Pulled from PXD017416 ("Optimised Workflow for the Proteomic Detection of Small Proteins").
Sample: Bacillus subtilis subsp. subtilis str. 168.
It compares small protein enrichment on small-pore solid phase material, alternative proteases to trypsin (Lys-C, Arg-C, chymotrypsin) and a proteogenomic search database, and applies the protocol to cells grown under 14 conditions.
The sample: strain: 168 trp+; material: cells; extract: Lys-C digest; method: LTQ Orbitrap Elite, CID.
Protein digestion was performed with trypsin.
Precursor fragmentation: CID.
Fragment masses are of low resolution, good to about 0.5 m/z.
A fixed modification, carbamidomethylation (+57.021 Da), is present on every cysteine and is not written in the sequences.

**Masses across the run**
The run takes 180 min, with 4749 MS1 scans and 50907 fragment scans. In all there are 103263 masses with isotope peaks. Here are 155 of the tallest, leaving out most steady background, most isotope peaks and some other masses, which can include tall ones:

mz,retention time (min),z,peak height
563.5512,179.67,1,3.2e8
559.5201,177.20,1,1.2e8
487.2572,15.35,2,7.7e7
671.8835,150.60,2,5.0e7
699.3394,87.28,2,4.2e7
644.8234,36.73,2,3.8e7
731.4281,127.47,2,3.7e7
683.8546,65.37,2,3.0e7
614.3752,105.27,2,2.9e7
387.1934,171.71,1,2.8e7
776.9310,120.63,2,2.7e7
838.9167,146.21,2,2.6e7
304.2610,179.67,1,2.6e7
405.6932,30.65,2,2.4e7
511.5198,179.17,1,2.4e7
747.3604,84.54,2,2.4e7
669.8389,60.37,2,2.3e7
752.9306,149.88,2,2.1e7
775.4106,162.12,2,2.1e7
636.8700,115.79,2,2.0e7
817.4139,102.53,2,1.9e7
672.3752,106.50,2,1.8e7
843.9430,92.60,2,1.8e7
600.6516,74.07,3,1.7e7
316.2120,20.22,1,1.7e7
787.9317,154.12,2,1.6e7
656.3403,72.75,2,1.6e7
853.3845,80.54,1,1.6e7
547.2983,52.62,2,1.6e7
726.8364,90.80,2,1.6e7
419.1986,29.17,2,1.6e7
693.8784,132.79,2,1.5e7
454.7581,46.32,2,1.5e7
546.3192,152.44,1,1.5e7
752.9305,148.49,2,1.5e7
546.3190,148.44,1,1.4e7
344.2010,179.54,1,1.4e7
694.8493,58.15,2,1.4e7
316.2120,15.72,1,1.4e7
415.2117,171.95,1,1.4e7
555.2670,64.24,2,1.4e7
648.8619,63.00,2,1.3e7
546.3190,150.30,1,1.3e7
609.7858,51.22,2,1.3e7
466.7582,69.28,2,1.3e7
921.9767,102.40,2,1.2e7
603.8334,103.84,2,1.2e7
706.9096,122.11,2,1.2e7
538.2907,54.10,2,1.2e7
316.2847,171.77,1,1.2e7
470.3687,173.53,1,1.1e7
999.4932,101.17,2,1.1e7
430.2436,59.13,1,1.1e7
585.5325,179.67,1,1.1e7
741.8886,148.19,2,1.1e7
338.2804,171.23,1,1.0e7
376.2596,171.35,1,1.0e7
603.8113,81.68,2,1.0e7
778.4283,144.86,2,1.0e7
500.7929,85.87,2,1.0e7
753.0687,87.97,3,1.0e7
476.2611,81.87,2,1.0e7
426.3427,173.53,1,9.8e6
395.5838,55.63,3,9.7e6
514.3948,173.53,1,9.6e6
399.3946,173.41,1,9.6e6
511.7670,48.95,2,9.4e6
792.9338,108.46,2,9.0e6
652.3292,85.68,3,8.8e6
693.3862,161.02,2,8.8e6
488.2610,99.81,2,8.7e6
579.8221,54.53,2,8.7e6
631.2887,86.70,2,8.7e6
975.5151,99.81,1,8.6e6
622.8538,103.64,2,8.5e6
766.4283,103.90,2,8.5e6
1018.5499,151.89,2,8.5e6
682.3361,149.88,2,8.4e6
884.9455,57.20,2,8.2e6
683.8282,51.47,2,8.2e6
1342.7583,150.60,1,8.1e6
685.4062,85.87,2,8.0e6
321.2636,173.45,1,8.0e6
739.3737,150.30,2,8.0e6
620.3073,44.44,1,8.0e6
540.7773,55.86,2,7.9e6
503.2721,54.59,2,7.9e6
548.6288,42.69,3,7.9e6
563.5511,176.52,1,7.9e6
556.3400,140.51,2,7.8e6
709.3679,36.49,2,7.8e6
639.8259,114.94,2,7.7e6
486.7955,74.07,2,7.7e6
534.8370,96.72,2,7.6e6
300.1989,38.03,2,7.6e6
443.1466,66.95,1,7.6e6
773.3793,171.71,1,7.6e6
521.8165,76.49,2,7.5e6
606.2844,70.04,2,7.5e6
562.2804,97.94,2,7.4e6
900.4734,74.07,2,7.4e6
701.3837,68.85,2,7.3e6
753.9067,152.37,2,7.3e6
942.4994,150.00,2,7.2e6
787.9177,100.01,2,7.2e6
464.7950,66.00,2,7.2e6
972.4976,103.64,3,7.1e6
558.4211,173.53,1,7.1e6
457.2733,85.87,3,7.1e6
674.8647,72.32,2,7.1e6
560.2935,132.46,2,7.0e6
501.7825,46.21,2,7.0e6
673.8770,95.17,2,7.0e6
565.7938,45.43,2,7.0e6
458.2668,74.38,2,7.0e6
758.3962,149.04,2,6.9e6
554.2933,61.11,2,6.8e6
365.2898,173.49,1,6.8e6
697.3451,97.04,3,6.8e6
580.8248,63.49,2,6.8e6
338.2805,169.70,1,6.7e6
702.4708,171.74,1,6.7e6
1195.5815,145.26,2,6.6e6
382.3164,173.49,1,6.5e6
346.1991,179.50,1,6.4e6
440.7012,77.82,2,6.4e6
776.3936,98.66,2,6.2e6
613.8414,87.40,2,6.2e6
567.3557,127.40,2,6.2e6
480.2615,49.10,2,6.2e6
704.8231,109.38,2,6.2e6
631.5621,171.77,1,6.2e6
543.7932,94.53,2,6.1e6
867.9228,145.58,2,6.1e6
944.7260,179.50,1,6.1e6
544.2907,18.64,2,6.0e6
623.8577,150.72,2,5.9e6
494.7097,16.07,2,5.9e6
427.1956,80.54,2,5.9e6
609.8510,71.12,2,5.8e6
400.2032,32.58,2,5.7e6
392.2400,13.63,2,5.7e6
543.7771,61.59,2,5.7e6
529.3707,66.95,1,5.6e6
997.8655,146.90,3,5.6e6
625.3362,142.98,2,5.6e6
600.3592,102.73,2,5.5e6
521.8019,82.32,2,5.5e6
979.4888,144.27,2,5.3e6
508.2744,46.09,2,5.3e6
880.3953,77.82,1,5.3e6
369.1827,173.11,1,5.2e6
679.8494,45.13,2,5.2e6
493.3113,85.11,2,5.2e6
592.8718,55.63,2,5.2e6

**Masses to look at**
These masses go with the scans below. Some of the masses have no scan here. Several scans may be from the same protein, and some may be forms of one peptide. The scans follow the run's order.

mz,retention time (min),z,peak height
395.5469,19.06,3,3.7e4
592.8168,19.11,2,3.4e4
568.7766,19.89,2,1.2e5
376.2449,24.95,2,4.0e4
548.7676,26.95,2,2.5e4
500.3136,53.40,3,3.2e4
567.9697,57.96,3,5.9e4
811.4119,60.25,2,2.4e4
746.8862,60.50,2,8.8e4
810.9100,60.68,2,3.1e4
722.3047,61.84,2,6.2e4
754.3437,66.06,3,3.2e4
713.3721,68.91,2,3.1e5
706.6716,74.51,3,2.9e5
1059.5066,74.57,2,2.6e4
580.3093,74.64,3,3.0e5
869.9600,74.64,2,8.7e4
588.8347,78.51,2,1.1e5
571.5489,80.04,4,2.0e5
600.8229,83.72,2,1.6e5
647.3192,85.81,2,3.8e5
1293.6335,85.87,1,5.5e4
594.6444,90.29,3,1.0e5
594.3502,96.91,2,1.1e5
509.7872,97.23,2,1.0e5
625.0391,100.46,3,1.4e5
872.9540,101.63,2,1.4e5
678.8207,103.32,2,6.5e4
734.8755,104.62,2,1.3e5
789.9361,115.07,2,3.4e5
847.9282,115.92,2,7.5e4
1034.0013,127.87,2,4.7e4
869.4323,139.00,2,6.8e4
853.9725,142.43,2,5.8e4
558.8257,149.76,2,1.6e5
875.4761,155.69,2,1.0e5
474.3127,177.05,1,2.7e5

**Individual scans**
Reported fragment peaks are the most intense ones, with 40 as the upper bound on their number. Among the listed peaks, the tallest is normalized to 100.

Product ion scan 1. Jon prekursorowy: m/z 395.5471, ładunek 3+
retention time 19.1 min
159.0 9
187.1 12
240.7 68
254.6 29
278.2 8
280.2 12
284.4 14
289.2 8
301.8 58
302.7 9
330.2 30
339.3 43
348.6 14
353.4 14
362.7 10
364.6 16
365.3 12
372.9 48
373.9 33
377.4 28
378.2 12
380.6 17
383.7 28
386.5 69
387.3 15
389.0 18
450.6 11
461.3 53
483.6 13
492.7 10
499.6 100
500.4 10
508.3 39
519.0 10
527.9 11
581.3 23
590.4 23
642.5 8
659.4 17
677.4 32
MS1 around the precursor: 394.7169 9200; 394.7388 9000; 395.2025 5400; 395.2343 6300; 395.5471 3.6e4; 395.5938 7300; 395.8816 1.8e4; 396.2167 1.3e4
Assignments: 461.3: y4; 590.4: y5; 677.4: y6; 339.3: y6(2+); 389.0: y7(2+); 492.7: y9(2+); 508.3: b5; 254.6: b5(2+); 362.7: b7(2+); 289.2: b6-H2O(2+)
Candidate peptides:
  SLHAVSESNIK	99%
Source protein: Poly(glycerol-phosphate) alpha-glucosyltransferase (tagE, P13484)

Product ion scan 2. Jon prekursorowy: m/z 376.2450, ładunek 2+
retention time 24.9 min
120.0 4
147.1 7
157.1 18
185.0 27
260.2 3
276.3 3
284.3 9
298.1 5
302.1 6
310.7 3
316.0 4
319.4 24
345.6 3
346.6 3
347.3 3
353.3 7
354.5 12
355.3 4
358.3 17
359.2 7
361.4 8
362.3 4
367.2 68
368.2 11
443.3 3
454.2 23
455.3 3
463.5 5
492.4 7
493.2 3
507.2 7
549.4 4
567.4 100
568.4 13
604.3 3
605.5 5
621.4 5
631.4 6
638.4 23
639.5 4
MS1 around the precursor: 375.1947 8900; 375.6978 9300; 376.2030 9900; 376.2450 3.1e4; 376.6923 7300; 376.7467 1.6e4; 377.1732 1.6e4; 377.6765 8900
Assignments: 147.1: y1; 260.2: y2; 454.2: y4; 567.4: y5; 284.3: y5(2+); 638.4: y6; 185.0: b2; 298.1: b3; 492.4: b5; 605.5: b6; 621.4: y6-NH3; 157.1: a2; 367.2: prec-H2O(2+); 455.3: y4 isotope; 493.2: b5 isotope; 568.4: y5 isotope; 639.5: y6 isotope
Candidate peptides:
  LALGHIK	98%
Source protein: Aspartokinase 1 (dapG, Q04795)

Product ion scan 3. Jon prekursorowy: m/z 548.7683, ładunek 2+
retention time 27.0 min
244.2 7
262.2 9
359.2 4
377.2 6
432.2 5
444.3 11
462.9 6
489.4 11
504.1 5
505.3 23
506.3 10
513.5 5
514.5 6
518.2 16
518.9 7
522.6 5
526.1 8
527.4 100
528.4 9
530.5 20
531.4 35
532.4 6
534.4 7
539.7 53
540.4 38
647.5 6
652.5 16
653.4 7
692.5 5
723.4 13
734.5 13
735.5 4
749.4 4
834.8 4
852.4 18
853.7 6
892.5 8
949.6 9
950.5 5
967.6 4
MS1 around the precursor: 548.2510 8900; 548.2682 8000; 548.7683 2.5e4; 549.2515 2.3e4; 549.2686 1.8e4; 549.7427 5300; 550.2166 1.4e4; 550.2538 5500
Assignments: 377.2: y3; 647.5: y5; 734.5: y6; 892.5: y8; 949.6: y9; 950.5: b9; 359.2: y3-H2O; 432.2: b5-H2O; 531.4: b6-H2O; 692.5: a7; 262.2: y2 or b3; 539.7: prec-H2O(2+); 532.4: b6-H2O isotope; 735.5: y6 isotope
Candidate peptides:
  FGGTSVK[Carbamyl]DDK	85%
Source protein: Aspartokinase 1 (dapG, Q04795)

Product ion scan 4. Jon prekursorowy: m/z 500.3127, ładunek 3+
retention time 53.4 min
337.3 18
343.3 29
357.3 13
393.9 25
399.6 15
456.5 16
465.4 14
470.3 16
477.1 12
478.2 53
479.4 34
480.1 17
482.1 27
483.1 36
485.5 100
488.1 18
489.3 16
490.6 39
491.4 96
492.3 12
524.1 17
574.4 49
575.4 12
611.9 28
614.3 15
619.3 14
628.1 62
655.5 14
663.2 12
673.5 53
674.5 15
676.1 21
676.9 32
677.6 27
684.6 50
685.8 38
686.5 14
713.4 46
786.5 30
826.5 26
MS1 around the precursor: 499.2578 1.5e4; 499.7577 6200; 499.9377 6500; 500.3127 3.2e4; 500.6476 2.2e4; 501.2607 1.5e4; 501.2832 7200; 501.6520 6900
Assignments: 574.4: y5; 673.5: y6; 337.3: y6(2+); 786.5: y7; 393.9: y7(2+); 628.1: y11(2+); 684.6: y12(2+); 614.3: b5; 713.4: b6; 357.3: b6(2+); 826.5: b7; 676.9: b12(2+); 343.3: y3-H2O; 655.5: y6-H2O; 575.4: y5 isotope; 674.5: y6 isotope
Candidate peptides:
  MLNRVVLVGRLTK	99%
Source protein: Single-stranded DNA-binding protein A (ssbA, P37455)

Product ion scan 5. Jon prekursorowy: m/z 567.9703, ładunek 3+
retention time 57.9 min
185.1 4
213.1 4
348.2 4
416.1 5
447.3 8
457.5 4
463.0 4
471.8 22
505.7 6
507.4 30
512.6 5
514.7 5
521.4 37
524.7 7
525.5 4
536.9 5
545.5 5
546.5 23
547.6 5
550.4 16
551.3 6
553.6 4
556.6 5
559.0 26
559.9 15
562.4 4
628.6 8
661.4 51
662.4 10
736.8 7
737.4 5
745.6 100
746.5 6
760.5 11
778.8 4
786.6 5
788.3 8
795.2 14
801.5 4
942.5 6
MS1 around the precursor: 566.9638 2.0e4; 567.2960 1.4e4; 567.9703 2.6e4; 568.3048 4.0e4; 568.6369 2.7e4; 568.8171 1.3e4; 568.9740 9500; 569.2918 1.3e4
Assignments: 348.2: y3; 447.3: y4; 661.4: y6; 760.5: y7; 553.6: y10(2+); 745.6: y13(2+); 795.2: y14(2+); 213.1: b2; 942.5: b8; 471.8: b8(2+); 521.4: b9(2+); 628.6: b11(2+); 185.1: a2; 662.4: y6 isotope
Candidate peptides:
  IVDRIGCQVVDVSNK	99%
Source protein: Putative pyruvate, phosphate dikinase regulatory protein (yqfL, P54470)

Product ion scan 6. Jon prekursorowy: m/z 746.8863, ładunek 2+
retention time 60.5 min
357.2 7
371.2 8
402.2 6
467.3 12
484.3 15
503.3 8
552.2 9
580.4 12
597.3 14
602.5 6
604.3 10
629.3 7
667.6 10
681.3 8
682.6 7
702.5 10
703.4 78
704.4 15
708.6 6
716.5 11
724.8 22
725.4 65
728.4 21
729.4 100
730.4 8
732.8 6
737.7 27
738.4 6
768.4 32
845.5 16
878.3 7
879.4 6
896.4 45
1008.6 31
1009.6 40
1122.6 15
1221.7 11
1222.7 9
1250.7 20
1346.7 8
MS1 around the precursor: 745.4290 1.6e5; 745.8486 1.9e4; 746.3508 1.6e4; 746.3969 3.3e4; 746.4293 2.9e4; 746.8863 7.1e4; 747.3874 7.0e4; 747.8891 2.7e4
Assignments: 552.2: y4; 681.3: y5; 768.4: y6; 896.4: y7; 1009.6: y8; 1122.6: y9; 1250.7: y10; 371.2: b3; 484.3: b4; 597.3: b5; 725.4: b6; 1346.7: b11; 878.3: y7-H2O; 702.5: y11-H2O(2+); 467.3: b4-NH3; 580.4: b5-NH3; 708.6: b6-NH3; 737.7: prec-H2O(2+)
Candidate peptides:
  AK[Carbamyl]QLIQSEEEFK	50%
  [Carbamyl]-AKQLIQSEEEFK	35%
The doubt is over which residue is modified.
Source protein: Monothiol bacilliredoxin BrxC (brxC, P39914)

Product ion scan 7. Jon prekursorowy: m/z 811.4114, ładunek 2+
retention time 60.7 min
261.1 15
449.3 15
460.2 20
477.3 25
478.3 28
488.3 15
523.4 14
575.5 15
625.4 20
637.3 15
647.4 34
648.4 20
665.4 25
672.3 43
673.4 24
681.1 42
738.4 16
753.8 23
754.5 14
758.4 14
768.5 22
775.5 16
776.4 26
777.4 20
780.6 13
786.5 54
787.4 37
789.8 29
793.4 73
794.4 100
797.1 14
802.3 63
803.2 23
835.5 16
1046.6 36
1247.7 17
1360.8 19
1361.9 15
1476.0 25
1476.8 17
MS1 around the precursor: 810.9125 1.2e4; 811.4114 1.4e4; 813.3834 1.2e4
Assignments: 261.1: y2; 488.3: y4; 575.5: y5; 738.4: y6; 835.5: y7; 672.3: b5; 786.5: b6; 1046.6: b8; 1247.7: b10; 1360.8: b11; 681.1: b11(2+); 768.5: b6-H2O; 758.4: a6; 802.3: prec-H2O(2+); 673.4: b5 isotope; 1361.9: b11 isotope
Candidate peptides:
  RLCLENPYSNLNK picked at isotope +1	99%
Source protein: Polyketide biosynthesis malonyl CoA-acyl carrier protein transacylase PksC (pksC, O34825)

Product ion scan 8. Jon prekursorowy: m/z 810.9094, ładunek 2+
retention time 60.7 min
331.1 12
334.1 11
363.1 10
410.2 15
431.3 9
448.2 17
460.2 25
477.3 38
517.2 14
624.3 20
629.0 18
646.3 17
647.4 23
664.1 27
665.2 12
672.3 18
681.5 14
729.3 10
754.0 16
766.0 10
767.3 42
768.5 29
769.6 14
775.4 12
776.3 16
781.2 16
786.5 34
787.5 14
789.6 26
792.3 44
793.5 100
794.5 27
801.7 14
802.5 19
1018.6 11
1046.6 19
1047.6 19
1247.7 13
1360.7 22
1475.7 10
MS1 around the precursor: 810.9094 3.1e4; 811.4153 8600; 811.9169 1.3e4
Assignments: 672.3: b5; 786.5: b6; 1046.6: b8; 1247.7: b10; 624.3: b10(2+); 1360.7: b11; 787.5: b6 isotope
Candidate peptides:
  RLCLENPYSNLNK	25%
Source protein: Polyketide biosynthesis malonyl CoA-acyl carrier protein transacylase PksC (pksC, O34825), if the peptide is right

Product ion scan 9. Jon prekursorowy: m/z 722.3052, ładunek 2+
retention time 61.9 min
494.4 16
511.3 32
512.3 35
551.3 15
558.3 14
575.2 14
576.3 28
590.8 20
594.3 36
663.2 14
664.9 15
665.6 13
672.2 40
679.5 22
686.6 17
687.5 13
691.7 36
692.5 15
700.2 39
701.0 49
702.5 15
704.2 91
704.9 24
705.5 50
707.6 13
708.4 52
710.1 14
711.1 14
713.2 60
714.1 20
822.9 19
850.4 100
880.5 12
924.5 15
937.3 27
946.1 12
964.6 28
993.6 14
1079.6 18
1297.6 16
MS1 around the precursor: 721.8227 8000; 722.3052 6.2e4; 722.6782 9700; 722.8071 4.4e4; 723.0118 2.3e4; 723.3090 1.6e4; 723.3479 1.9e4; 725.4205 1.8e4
Assignments: 551.3: y4; 850.4: y7; 964.6: y8; 1079.6: y9; 590.8: y10(2+); 672.2: y11(2+); 594.3: b5; 1297.6: b11; 576.3: b5-H2O; 713.2: prec-H2O(2+)
Candidate peptides:
  [Carbamyl]-GYTDNPDSEFQK	85%
Source protein: Poly(glycerol-phosphate) alpha-glucosyltransferase (tagE, P13484)

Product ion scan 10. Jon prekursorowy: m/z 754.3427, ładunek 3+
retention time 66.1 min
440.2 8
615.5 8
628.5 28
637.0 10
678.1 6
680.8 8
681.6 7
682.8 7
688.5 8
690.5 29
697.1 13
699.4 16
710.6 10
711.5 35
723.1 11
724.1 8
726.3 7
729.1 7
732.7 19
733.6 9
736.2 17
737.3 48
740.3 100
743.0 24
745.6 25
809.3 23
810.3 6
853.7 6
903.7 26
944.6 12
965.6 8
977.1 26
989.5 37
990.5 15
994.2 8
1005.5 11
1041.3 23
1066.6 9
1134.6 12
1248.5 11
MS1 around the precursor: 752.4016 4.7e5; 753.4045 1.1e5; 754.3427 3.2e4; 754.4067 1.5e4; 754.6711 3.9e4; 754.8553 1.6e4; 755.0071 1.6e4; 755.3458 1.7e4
Assignments: 989.5: y8; 736.2: y13(2+); 903.7: y16(2+); 977.1: y17(2+); 1041.3: y18(2+); 440.2: b7(2+); 637.0: b11(2+); 994.2: b17(2+); 990.5: y8 isotope
Candidate peptides:
  [Carbamyl]-HQFTYASAGHEPGFYYSQK	85%
Source protein: Phosphoserine phosphatase RsbU (rsbU, P40399)

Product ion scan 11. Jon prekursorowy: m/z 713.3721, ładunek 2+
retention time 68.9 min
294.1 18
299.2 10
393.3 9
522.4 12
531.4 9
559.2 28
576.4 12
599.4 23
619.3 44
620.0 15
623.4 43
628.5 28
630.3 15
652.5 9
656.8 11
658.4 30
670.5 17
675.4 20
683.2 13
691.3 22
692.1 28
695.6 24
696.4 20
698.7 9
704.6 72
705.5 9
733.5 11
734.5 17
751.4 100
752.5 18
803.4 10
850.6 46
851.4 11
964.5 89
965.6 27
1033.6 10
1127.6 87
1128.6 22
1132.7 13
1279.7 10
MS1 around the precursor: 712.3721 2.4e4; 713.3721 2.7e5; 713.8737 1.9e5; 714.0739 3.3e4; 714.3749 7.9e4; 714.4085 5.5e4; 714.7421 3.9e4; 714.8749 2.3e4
Assignments: 294.1: y2; 393.3: y3; 522.4: y4; 623.4: y5; 751.4: y6; 850.6: y7; 964.5: y8; 1127.6: y9; 628.5: y10(2+); 656.8: y11(2+); 299.2: b3; 576.4: b5; 675.4: b6; 803.4: b7; 1033.6: b9; 1132.7: b10; 1279.7: b11; 734.5: y6-NH3; 619.3: y10-H2O(2+); 559.2: b5-NH3; 658.4: b6-NH3; 704.6: prec-H2O(2+); 752.5: y6 isotope; 851.4: y7 isotope; 965.6: y8 isotope; 1128.6: y9 isotope
Candidate peptides:
  IGQYNVQTEVFK	99%
Source protein: Aspartokinase 1 (dapG, Q04795)

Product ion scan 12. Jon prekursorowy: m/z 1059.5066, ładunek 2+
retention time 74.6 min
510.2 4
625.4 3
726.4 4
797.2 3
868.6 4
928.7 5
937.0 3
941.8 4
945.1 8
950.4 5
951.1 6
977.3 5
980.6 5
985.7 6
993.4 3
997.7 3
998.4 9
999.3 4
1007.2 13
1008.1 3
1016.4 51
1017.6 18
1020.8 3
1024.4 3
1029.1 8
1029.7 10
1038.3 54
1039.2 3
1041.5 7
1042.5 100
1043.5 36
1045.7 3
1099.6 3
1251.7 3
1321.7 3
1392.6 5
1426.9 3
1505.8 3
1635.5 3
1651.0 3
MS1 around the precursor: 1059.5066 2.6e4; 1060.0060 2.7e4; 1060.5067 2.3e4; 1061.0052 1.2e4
Assignments: 726.4: y6; 868.6: y8; 997.7: y9; 1426.9: y13; 1651.0: y15; 945.1: y17(2+); 1392.6: b12; 1505.8: b13; 1007.2: b17(2+); 980.6: y9-NH3; 998.4: b17-H2O(2+) or b17-NH3(2+)
Candidate peptides:
  [Carbamyl]-WHTSHSQITEAAIEQHLS	40%
Source protein: Monothiol bacilliredoxin BrxC (brxC, P39914), if the peptide is right

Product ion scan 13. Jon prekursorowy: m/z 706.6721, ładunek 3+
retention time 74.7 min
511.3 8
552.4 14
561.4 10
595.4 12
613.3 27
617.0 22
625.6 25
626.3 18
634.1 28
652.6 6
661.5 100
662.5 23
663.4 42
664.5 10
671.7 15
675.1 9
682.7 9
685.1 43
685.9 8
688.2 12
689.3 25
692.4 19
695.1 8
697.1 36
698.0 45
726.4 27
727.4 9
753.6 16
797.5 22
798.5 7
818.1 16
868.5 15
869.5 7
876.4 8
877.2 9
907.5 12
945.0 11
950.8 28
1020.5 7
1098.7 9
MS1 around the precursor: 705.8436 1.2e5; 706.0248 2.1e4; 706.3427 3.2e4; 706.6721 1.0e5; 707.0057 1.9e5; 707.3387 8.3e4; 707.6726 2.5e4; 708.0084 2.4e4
Assignments: 613.3: y5; 726.4: y6; 797.5: y7; 868.5: y8; 1098.7: y10; 876.4: y16(2+); 945.0: y17(2+); 692.4: b5; 907.5: b7; 1020.5: b8; 561.4: b9(2+); 661.5: b11(2+); 697.1: b12(2+); 753.6: b13(2+); 818.1: b14(2+); 950.8: b16(2+); 552.4: b9-H2O(2+); 617.0: b10-H2O(2+); 652.6: b11-H2O(2+); 727.4: y6 isotope; 798.5: y7 isotope; 869.5: y8 isotope
Candidate peptides:
  [Carbamyl]-WHTSHSQITEAAIEQHLS	90%
Source protein: Monothiol bacilliredoxin BrxC (brxC, P39914)

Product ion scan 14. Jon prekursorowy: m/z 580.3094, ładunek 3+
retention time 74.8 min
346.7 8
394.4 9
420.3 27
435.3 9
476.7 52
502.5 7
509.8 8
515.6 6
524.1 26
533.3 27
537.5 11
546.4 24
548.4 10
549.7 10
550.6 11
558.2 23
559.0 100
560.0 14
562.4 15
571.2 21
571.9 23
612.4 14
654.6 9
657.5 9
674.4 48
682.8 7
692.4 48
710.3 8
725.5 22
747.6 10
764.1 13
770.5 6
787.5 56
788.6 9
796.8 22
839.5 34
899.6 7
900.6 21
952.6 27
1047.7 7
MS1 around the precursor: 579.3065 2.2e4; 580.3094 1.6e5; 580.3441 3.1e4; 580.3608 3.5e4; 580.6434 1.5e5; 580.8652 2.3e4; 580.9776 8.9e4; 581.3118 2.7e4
Assignments: 546.4: y5; 674.4: y6; 787.5: y7; 394.4: y7(2+); 900.6: y8; 692.4: b6; 346.7: b6(2+); 839.5: b7; 420.3: b7(2+); 952.6: b8; 476.7: b8(2+); 533.3: b9(2+); 654.6: b11(2+); 682.8: b12(2+); 747.6: b13(2+); 657.5: y6-NH3; 770.5: y7-NH3; 515.6: y9-H2O(2+); 571.9: y10-H2O(2+); 788.6: y7 isotope
Candidate peptides:
  HESPQIFIIQNGEVK	99%
Source protein: Monothiol bacilliredoxin BrxC (brxC, P39914)

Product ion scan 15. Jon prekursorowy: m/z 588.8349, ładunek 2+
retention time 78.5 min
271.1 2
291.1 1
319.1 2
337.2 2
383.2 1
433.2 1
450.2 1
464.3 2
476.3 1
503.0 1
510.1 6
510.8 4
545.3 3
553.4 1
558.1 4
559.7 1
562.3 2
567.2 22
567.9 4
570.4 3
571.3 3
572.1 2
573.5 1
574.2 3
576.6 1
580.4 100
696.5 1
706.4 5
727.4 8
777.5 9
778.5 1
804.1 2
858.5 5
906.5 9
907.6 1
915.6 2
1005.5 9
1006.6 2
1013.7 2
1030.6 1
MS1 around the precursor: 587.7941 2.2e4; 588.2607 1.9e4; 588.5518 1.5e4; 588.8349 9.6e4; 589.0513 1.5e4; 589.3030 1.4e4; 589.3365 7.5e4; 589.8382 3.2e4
Assignments: 706.4: y6; 777.5: y7; 906.5: y8; 1005.5: y9; 778.5: y7 isotope; 907.6: y8 isotope; 1006.6: y9 isotope
Candidate peptides:
  [Carbamyl]-KVEAIEFAVK	75%
  K[Carbamyl]VEAIEFAVK	15%
The doubt is over which residue is modified.
Source protein: Putative pyruvate, phosphate dikinase regulatory protein (yqfL, P54470)

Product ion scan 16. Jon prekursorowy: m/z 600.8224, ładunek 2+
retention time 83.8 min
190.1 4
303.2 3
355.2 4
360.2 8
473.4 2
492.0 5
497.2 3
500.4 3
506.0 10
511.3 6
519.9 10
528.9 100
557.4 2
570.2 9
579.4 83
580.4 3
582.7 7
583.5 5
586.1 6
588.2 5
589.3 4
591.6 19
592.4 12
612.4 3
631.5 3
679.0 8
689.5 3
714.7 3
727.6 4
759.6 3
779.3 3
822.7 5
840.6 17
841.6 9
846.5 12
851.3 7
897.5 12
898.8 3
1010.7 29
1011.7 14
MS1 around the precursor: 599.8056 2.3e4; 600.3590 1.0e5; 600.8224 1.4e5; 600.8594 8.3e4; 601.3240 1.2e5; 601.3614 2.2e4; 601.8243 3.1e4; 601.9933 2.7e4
Assignments: 631.5: y5; 759.6: y6; 528.9: y9(2+); 570.2: b5; 519.9: y9-H2O(2+); 846.5: y7 or b7; 591.6: prec-H2O(2+)
Candidate peptides:
  [Carbamyl]-TPLSQYLAHK	90%
Source protein: Putative pyruvate, phosphate dikinase regulatory protein (yqfL, P54470)

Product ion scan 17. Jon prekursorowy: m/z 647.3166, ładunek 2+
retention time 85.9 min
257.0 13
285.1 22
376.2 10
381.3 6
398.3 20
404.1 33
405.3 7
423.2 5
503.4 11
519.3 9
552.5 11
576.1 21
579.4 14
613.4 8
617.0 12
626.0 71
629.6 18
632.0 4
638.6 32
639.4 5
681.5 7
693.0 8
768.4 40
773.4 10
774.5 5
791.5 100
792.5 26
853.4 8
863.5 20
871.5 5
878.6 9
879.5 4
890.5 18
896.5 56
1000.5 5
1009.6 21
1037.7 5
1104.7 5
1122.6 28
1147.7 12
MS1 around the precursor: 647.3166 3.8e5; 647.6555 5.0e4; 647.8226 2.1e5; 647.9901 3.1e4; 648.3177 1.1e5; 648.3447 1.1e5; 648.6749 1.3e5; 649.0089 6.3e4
Assignments: 423.2: y3; 552.5: y4; 681.5: y5; 768.4: y6; 896.5: y7; 1009.6: y8; 1122.6: y9; 285.1: b2; 398.3: b3; 613.4: b5; 871.5: b7; 1000.5: b8; 1147.7: b9; 1104.7: y9-H2O; 381.3: b3-NH3; 853.4: b7-H2O; 638.6: prec-H2O(2+)
Candidate peptides:
  [Carbamyl]-QLIQSEEEFK	90%
Source protein: Monothiol bacilliredoxin BrxC (brxC, P39914)

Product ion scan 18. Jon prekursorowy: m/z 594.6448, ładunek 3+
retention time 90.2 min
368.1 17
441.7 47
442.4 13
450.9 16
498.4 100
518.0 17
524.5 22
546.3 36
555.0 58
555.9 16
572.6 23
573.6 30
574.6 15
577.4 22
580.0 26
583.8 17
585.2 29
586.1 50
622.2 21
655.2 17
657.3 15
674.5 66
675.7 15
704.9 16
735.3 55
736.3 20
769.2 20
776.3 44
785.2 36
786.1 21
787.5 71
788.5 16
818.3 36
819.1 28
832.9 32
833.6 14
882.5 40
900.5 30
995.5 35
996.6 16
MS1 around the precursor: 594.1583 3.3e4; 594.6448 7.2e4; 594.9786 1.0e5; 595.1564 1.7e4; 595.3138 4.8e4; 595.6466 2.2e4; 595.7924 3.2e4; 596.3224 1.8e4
Relative to scan 14, the neutral mass is about 43.01 Da heavier. The peaks in common include scan 14's y5, y6, y7 and y8. Moved by the same mass, divided by the ion's charge: scan 14's b6 to 735.3, b7 to 882.5, b7(2+) to 441.7, b8 to 995.5, b8(2+) to 498.4.
Assignments: 546.3: y5; 674.5: y6; 787.5: y7; 900.5: y8; 450.9: y8(2+); 524.5: y9(2+); 622.2: b5; 735.3: b6; 882.5: b7; 441.7: b7(2+); 995.5: b8; 498.4: b8(2+); 555.0: b9(2+); 769.2: b13(2+); 818.3: b14(2+); 675.7: y6 isotope; 736.3: b6 isotope; 788.5: y7 isotope; 996.6: b8 isotope
Candidate peptides:
  [Carbamyl]-HESPQIFIIQNGEVK	80%
Source protein: Monothiol bacilliredoxin BrxC (brxC, P39914), if the peptide is right

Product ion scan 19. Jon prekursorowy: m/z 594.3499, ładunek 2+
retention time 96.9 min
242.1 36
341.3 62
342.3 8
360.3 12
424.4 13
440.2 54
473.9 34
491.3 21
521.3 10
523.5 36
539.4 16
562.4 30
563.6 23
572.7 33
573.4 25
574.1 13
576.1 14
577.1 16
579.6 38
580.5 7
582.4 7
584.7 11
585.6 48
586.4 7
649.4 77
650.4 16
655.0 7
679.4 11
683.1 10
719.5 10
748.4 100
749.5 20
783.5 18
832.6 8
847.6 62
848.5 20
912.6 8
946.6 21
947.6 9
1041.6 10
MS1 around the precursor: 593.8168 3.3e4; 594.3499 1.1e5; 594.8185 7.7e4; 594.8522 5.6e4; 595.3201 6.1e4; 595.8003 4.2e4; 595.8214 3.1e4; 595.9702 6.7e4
Assignments: 360.3: y3; 491.3: y4; 562.4: y5; 649.4: y6; 748.4: y7; 847.6: y8; 424.4: y8(2+); 946.6: y9; 473.9: y9(2+); 523.5: y10(2+); 242.1: b2; 341.3: b3; 440.2: b4; 539.4: b5; 1041.6: b10; 679.4: b7-H2O; 521.3: b10(2+) or b5-H2O; 585.6: prec-H2O(2+); 650.4: y6 isotope; 749.5: y7 isotope; 848.5: y8 isotope; 947.6: y9 isotope
Candidate peptides:
  [Carbamyl]-VVVVVSAMGRK	90%
Source protein: Aspartokinase 1 (dapG, Q04795)

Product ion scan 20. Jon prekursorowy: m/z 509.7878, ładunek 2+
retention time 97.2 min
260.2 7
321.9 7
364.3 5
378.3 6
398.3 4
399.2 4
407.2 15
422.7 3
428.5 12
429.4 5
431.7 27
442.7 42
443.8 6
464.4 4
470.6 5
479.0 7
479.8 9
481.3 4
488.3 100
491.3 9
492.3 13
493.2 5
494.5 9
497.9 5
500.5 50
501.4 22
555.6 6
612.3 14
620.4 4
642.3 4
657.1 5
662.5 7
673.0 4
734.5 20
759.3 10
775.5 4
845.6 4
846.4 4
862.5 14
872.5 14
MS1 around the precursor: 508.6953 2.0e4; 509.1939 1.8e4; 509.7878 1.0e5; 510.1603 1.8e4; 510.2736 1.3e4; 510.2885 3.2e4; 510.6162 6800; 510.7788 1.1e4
Assignments: 260.2: y2; 407.2: y3; 620.4: y5; 734.5: y6; 862.5: y7; 431.7: y7(2+); 399.2: b3; 612.3: b5; 759.3: b6; 872.5: b7; 845.6: y7-NH3; 500.5: prec-H2O(2+)
Candidate peptides:
  [Carbamyl]-LQNNVFLK	90%
Source protein: Poly(glycerol-phosphate) alpha-glucosyltransferase (tagE, P13484)

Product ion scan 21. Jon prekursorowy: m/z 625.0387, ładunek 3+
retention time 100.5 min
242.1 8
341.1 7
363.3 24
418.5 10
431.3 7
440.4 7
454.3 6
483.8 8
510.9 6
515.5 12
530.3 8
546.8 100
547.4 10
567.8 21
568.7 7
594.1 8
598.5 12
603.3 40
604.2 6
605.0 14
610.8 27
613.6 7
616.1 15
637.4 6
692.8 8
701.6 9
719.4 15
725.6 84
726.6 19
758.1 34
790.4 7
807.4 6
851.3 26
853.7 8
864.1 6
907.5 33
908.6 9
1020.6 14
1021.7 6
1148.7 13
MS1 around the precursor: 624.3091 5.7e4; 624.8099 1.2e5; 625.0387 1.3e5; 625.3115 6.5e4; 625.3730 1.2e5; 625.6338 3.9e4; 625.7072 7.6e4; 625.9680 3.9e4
Assignments: 515.5: y4; 725.6: y6; 363.3: y6(2+); 853.7: y7; 483.8: y8(2+); 637.4: y11(2+); 701.6: y12(2+); 758.1: y13(2+); 851.3: y15(2+); 567.8: y15(3+); 907.5: b8; 1020.6: b9; 510.9: b9(2+); 1148.7: b10; 864.1: b15(2+); 242.1: b2-H2O; 341.1: b3-H2O; 719.4: b6-H2O; 726.6: y6 isotope; 908.6: b8 isotope; 1021.7: b9 isotope
Candidate peptides:
  [Carbamyl]-ESVLQHGILQPLIVRK	90%
Source protein: Stage 0 sporulation protein J (spo0J, P26497)

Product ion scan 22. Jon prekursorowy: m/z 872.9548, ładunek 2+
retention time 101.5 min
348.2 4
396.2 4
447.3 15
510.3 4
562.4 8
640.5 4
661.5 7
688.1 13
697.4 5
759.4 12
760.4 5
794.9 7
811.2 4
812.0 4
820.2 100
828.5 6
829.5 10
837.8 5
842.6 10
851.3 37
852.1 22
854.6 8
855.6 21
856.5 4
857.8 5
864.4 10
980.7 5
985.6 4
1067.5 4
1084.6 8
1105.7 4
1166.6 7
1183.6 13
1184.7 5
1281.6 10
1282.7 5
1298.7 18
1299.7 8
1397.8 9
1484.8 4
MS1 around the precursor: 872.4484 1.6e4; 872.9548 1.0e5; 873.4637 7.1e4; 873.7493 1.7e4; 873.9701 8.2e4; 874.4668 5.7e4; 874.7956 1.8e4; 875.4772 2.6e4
Against scan 5, this peptide measures about 43.01 Da heavier. Recurring here: scan 5's y3, y4 and y6. Shifted by that mass: scan 5's b8 to 985.6.
Assignments: 348.2: y3; 447.3: y4; 562.4: y5; 661.5: y6; 1105.7: y10; 688.1: y12(2+); 640.5: b5; 697.4: b6; 985.6: b8; 1084.6: b9; 1183.6: b10; 1298.7: b11; 1397.8: b12; 1484.8: b13; 510.3: b4-NH3; 1067.5: b9-NH3; 1166.6: b10-NH3; 1281.6: b11-NH3; 829.5: a7; 1184.7: b10 isotope; 1282.7: b11-NH3 isotope; 1299.7: b11 isotope
Candidate peptides:
  [Carbamyl]-IVDRIGCQVVDVSNK	85%
Source protein: Putative pyruvate, phosphate dikinase regulatory protein (yqfL, P54470)

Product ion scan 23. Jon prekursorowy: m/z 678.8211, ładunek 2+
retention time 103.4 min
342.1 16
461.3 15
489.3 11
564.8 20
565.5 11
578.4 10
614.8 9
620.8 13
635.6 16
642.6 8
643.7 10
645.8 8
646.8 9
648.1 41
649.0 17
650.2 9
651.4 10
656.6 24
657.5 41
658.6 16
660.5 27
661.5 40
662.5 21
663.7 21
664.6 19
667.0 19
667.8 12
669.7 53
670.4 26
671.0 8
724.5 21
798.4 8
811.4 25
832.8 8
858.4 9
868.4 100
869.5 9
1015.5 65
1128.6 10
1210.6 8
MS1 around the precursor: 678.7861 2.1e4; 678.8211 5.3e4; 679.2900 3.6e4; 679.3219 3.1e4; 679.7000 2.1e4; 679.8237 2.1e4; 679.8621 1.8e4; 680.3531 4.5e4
Assignments: 724.5: y6; 811.4: y7; 868.4: y8; 1015.5: y9; 1128.6: y10; 564.8: y10(2+); 342.1: b3; 489.3: b4; 1210.6: b11; 461.3: a4; 669.7: prec-H2O(2+); 869.5: y8 isotope
Candidate peptides:
  LDIFGSGEDFEK	99%
Source protein: Poly(glycerol-phosphate) alpha-glucosyltransferase (tagE, P13484)

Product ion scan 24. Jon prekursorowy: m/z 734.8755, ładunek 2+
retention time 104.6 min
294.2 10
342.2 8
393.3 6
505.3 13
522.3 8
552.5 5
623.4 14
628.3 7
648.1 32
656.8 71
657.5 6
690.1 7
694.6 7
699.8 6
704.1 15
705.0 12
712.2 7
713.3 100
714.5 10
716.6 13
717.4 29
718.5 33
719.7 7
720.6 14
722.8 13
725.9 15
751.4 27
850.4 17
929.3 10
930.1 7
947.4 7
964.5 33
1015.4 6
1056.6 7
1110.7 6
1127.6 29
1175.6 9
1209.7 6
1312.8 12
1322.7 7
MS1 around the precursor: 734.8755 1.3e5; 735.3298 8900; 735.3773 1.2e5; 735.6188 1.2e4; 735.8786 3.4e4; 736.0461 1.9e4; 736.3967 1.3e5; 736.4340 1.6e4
Compared with scan 11, this peptide measures about 43.01 Da heavier. The peaks in common include scan 11's y4, y5, y6, y7, y8, y9, y10(2+) and y11(2+). Moved by the same mass: scan 11's b3 to 342.2, b6 to 718.5, b10 to 1175.6, b11 to 1322.7.
Assignments: 294.2: y2; 393.3: y3; 522.3: y4; 623.4: y5; 751.4: y6; 850.4: y7; 964.5: y8; 1127.6: y9; 628.3: y10(2+); 1312.8: y11; 656.8: y11(2+); 342.2: b3; 505.3: b4; 718.5: b6; 947.4: b8; 1175.6: b10; 1322.7: b11; 1110.7: y9-NH3; 648.1: y11-H2O(2+); 929.3: b8-H2O; 725.9: prec-H2O(2+)
Candidate peptides:
  [Carbamyl]-IGQYNVQTEVFK	85%
Source protein: Aspartokinase 1 (dapG, Q04795)

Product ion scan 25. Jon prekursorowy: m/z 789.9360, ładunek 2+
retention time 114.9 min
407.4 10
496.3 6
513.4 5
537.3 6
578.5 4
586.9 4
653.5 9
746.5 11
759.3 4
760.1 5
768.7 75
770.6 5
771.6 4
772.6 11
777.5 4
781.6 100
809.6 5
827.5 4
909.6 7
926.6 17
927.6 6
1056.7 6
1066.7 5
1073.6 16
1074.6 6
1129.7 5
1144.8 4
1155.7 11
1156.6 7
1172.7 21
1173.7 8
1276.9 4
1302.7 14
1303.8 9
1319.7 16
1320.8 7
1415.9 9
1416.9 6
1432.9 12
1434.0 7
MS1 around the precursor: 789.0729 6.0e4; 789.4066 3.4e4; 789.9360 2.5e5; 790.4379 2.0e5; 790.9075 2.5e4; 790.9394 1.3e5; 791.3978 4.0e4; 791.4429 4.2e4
Assignments: 407.4: y3; 653.5: y5; 809.6: y7; 1066.7: y9; 513.4: b4; 770.6: b6; 827.5: b7; 926.6: b8; 1073.6: b9; 1172.7: b10; 586.9: b10(2+); 1319.7: b11; 1432.9: b12; 496.3: b4-NH3; 909.6: b8-NH3; 1056.7: b9-NH3; 1155.7: b10-NH3; 1302.7: b11-NH3; 1415.9: b12-NH3; 1144.8: a10; 927.6: b8 isotope; 1074.6: b9 isotope; 1156.6: b10-NH3 isotope; 1173.7: b10 isotope; 1303.8: b11-NH3 isotope; 1320.8: b11 isotope; 1416.9: b12-NH3 isotope; 1434.0: b12 isotope
Candidate peptides:
  [Carbamyl]-RIAEQEGVFVFLK	75%
Source protein: Monothiol bacilliredoxin BrxC (brxC, P39914), if the peptide is right

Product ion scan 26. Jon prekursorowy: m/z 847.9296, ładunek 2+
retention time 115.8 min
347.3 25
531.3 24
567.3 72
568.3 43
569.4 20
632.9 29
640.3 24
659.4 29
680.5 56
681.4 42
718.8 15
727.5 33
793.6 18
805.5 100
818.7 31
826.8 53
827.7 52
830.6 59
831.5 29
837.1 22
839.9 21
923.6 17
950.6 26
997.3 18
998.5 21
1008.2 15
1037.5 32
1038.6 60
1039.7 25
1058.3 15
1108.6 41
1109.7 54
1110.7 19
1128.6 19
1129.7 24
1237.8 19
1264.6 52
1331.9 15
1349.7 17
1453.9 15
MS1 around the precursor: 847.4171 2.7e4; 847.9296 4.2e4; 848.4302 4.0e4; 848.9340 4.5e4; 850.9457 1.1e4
Assignments: 347.3: y3; 567.3: y5; 680.5: y6; 793.6: y7; 1037.5: y9; 1108.6: y10; 1128.6: b10; 640.3: b6-H2O; 998.5: b9-NH3
Candidate peptides:
  ELTDQADEILGYSIK	90%
Source protein: Polyketide biosynthesis malonyl CoA-acyl carrier protein transacylase PksC (pksC, O34825)

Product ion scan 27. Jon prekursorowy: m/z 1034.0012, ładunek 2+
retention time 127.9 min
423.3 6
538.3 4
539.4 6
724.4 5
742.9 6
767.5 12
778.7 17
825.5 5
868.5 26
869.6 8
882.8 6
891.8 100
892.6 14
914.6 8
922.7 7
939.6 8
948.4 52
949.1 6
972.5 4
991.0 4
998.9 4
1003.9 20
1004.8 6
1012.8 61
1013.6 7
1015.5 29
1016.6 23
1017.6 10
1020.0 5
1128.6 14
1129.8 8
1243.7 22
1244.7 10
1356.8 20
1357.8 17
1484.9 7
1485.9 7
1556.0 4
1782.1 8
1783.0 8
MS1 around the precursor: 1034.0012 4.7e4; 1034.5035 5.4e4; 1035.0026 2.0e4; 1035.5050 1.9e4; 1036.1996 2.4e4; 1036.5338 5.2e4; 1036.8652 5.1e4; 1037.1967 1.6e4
Against scan 23, this peptide measures about 710.36 Da heavier. Shared peaks include scan 23's y6, y8, y9 and y10.
Assignments: 423.3: y3; 538.3: y4; 724.4: y6; 868.5: y8; 1015.5: y9; 1128.6: y10; 1243.7: y11; 1356.8: y12; 1484.9: y13; 742.9: y13(2+); 1556.0: y14; 778.7: y14(2+); 1782.1: y16; 891.8: y16(2+); 948.4: y17(2+); 939.6: b8; 922.7: b8-NH3; 869.6: y8 isotope; 1016.6: y9 isotope; 1129.8: y10 isotope; 1244.7: y11 isotope; 1357.8: y12 isotope; 1485.9: y13 isotope; 1783.0: y16 isotope
Candidate peptides:
  [Carbamyl]-EIPEAKLDIFGSGEDFEK	85%
Source protein: Poly(glycerol-phosphate) alpha-glucosyltransferase (tagE, P13484)

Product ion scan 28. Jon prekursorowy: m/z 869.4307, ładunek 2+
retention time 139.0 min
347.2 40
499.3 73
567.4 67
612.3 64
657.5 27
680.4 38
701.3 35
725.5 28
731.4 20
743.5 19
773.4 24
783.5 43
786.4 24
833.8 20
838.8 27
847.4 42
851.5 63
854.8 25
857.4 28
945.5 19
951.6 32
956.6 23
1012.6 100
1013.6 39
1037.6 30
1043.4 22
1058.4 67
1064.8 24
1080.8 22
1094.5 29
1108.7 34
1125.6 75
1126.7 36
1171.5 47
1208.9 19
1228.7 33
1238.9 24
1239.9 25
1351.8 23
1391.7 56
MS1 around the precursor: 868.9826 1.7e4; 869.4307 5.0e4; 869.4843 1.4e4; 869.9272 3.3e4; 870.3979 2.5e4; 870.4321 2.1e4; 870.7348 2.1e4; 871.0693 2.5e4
Relative to scan 26, this peptide measures about 43.00 Da heavier. Recurring here: scan 26's y3, y5, y6, y9 and y10. Shifted by that mass: scan 26's b10 to 1171.5.
Assignments: 347.2: y3; 567.4: y5; 680.4: y6; 1037.6: y9; 1108.7: y10; 1351.8: y12; 783.5: y14(2+); 701.3: b6; 945.5: b8; 1058.4: b9; 1171.5: b10; 1228.7: b11; 1391.7: b12; 612.3: b5-H2O
Candidate peptides:
  [Carbamyl]-ELTDQADEILGYSIK	90%
Source protein: Polyketide biosynthesis malonyl CoA-acyl carrier protein transacylase PksC (pksC, O34825)

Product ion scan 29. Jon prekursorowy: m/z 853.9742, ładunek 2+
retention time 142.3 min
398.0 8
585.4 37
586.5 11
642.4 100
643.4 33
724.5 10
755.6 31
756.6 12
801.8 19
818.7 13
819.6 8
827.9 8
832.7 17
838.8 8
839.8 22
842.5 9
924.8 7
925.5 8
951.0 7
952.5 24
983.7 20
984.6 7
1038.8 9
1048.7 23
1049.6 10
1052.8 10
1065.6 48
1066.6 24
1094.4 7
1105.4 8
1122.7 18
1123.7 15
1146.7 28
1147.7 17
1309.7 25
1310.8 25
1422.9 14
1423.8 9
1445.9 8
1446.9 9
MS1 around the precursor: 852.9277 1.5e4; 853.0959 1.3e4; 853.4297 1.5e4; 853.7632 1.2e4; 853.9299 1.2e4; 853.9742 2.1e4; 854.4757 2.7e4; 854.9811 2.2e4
Assignments: 585.4: y5; 642.4: y6; 755.6: y7; 983.7: y9; 1146.7: y10; 1309.7: y11; 1422.9: y12; 818.7: y14(2+); 724.5: b6; 952.5: b8; 1065.6: b9; 1122.7: b10; 1445.9: b13; 1048.7: b9-NH3; 586.5: y5 isotope; 643.4: y6 isotope; 756.6: y7 isotope; 984.6: y9 isotope; 1049.6: b9-NH3 isotope; 1066.6: b9 isotope; 1123.7: b10 isotope; 1147.7: y10 isotope; 1310.8: y11 isotope; 1423.8: y12 isotope; 1446.9: b13 isotope
Candidate peptides:
  ANVLYYDIIGPLIDK	99%
Source protein: Putative pyruvate, phosphate dikinase regulatory protein (yqfL, P54470)

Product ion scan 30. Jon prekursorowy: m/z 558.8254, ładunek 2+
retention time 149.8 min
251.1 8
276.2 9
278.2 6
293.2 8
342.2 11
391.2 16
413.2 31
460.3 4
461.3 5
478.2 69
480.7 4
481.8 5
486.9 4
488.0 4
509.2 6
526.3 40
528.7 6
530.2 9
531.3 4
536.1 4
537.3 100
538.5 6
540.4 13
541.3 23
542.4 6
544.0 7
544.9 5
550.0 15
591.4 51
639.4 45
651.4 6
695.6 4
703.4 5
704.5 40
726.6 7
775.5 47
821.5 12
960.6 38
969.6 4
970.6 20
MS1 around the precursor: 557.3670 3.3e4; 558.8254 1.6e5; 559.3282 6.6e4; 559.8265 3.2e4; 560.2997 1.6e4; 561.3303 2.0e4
Assignments: 278.2: y2; 391.2: y3; 478.2: y4; 591.4: y5; 704.5: y6; 775.5: y7; 960.6: y9; 342.2: b3; 413.2: b4; 526.3: b5; 639.4: b6; 970.6: b9; 460.3: y4-H2O; 461.3: y4-NH3; 509.2: b5-NH3; 821.5: b8-H2O; 550.0: prec-H2O(2+)
Candidate peptides:
  [Carbamyl]-LGQAIISLMK	90%
Source protein: Poly(glycerol-phosphate) alpha-glucosyltransferase (tagE, P13484)

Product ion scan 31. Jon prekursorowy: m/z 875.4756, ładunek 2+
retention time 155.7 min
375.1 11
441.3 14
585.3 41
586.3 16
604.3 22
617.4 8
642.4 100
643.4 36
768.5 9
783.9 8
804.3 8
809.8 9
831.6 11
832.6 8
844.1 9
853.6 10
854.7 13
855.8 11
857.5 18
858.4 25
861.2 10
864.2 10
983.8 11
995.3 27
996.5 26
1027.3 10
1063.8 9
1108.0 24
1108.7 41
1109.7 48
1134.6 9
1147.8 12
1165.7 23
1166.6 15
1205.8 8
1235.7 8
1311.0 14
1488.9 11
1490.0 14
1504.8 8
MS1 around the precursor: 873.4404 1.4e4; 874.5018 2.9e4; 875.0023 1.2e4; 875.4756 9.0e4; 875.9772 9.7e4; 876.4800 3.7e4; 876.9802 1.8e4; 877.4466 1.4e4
Relative to scan 29, this peptide measures about 43.00 Da heavier. The peaks in common include that scan's y5, y6 and y9. Moved by the same mass: scan 29's b8 to 995.3, b9 to 1108.7, b10 to 1165.7, b13 to 1488.9.
Assignments: 375.1: y3; 585.3: y5; 642.4: y6; 983.8: y9; 441.3: b4; 604.3: b5; 995.3: b8; 1108.7: b9; 1165.7: b10; 1488.9: b13; 1504.8: y13-NH3; 1147.8: b10-H2O; 643.4: y6 isotope; 1166.6: b10 isotope
Candidate peptides:
  [Carbamyl]-ANVLYYDIIGPLIDK	85%
Source protein: Putative pyruvate, phosphate dikinase regulatory protein (yqfL, P54470)

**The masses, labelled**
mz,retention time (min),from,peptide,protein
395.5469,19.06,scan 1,SLHAVSESNIK,tagE
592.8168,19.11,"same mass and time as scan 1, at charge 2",SLHAVSESNIK,tagE
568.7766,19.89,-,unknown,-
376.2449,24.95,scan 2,LALGHIK,dapG
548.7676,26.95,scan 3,FGGTSVK[Carbamyl]DDK,dapG
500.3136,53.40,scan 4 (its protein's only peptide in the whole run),MLNRVVLVGRLTK,ssbA (rests on one peptide)
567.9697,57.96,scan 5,IVDRIGCQVVDVSNK,yqfL
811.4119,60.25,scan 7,RLCLENPYSNLNK picked at isotope +1,pksC
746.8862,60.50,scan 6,AK[Carbamyl]QLIQSEEEFK (site uncertain),brxC
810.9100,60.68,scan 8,RLCLENPYSNLNK (only a guess),"pksC, if the peptide is right"
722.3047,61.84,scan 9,[Carbamyl]-GYTDNPDSEFQK,tagE
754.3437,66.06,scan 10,[Carbamyl]-HQFTYASAGHEPGFYYSQK,rsbU
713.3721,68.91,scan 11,IGQYNVQTEVFK,dapG
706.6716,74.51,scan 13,[Carbamyl]-WHTSHSQITEAAIEQHLS,brxC
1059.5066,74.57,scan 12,[Carbamyl]-WHTSHSQITEAAIEQHLS (only a guess),"brxC, if the peptide is right"
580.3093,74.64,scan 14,HESPQIFIIQNGEVK,brxC
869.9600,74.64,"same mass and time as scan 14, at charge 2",HESPQIFIIQNGEVK,brxC
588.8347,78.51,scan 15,[Carbamyl]-KVEAIEFAVK (site uncertain),yqfL
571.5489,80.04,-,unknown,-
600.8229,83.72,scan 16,[Carbamyl]-TPLSQYLAHK,yqfL
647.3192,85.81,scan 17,[Carbamyl]-QLIQSEEEFK,brxC
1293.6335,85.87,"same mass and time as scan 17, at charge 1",[Carbamyl]-QLIQSEEEFK,brxC
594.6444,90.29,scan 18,[Carbamyl]-HESPQIFIIQNGEVK (uncertain),"brxC, if the peptide is right"
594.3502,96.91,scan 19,[Carbamyl]-VVVVVSAMGRK,dapG
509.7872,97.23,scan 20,[Carbamyl]-LQNNVFLK,tagE
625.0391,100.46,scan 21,[Carbamyl]-ESVLQHGILQPLIVRK,spo0J
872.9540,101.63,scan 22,[Carbamyl]-IVDRIGCQVVDVSNK,yqfL
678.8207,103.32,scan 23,LDIFGSGEDFEK,tagE
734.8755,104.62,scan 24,[Carbamyl]-IGQYNVQTEVFK,dapG
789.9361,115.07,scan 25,[Carbamyl]-RIAEQEGVFVFLK (uncertain),"brxC, if the peptide is right"
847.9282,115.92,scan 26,ELTDQADEILGYSIK,pksC
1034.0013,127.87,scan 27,[Carbamyl]-EIPEAKLDIFGSGEDFEK,tagE
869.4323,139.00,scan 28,[Carbamyl]-ELTDQADEILGYSIK,pksC
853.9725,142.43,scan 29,ANVLYYDIIGPLIDK,yqfL
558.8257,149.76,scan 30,[Carbamyl]-LGQAIISLMK,tagE
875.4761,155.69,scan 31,[Carbamyl]-ANVLYYDIIGPLIDK,yqfL
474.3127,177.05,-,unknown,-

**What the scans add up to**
- Scans 1, 9, 20, 23, 27 and 30: 6 peptides of Poly(glycerol-phosphate) alpha-glucosyltransferase (tagE, P13484). These scans cover residues 2-12, 375-392, 402-421 and 478-487 of its 673 residues.
- Scans 2, 3, 11, 19 and 24: 4 peptides of Aspartokinase 1 (dapG, Q04795). These scans cover residues 8-17, 21-27, 36-46 and 280-291 of its 404 residues.
- Scans 5, 15, 16, 22, 29 and 31: 4 peptides of Putative pyruvate, phosphate dikinase regulatory protein (yqfL, P54470). These scans cover residues 83-97, 123-132, 158-167 and 239-253 of its 270 residues.
- Scans 6, 13, 14 and 17: 4 peptides of Monothiol bacilliredoxin BrxC (brxC, P39914). These scans cover residues 2-13 and 76-108 of its 108 residues. Scans 12, 18 and 25 may belong here too.
- Scans 7, 26 and 28: 2 peptides of Polyketide biosynthesis malonyl CoA-acyl carrier protein transacylase PksC (pksC, O34825). These scans cover residues 26-53 of its 288 residues. Scan 8 may belong here too.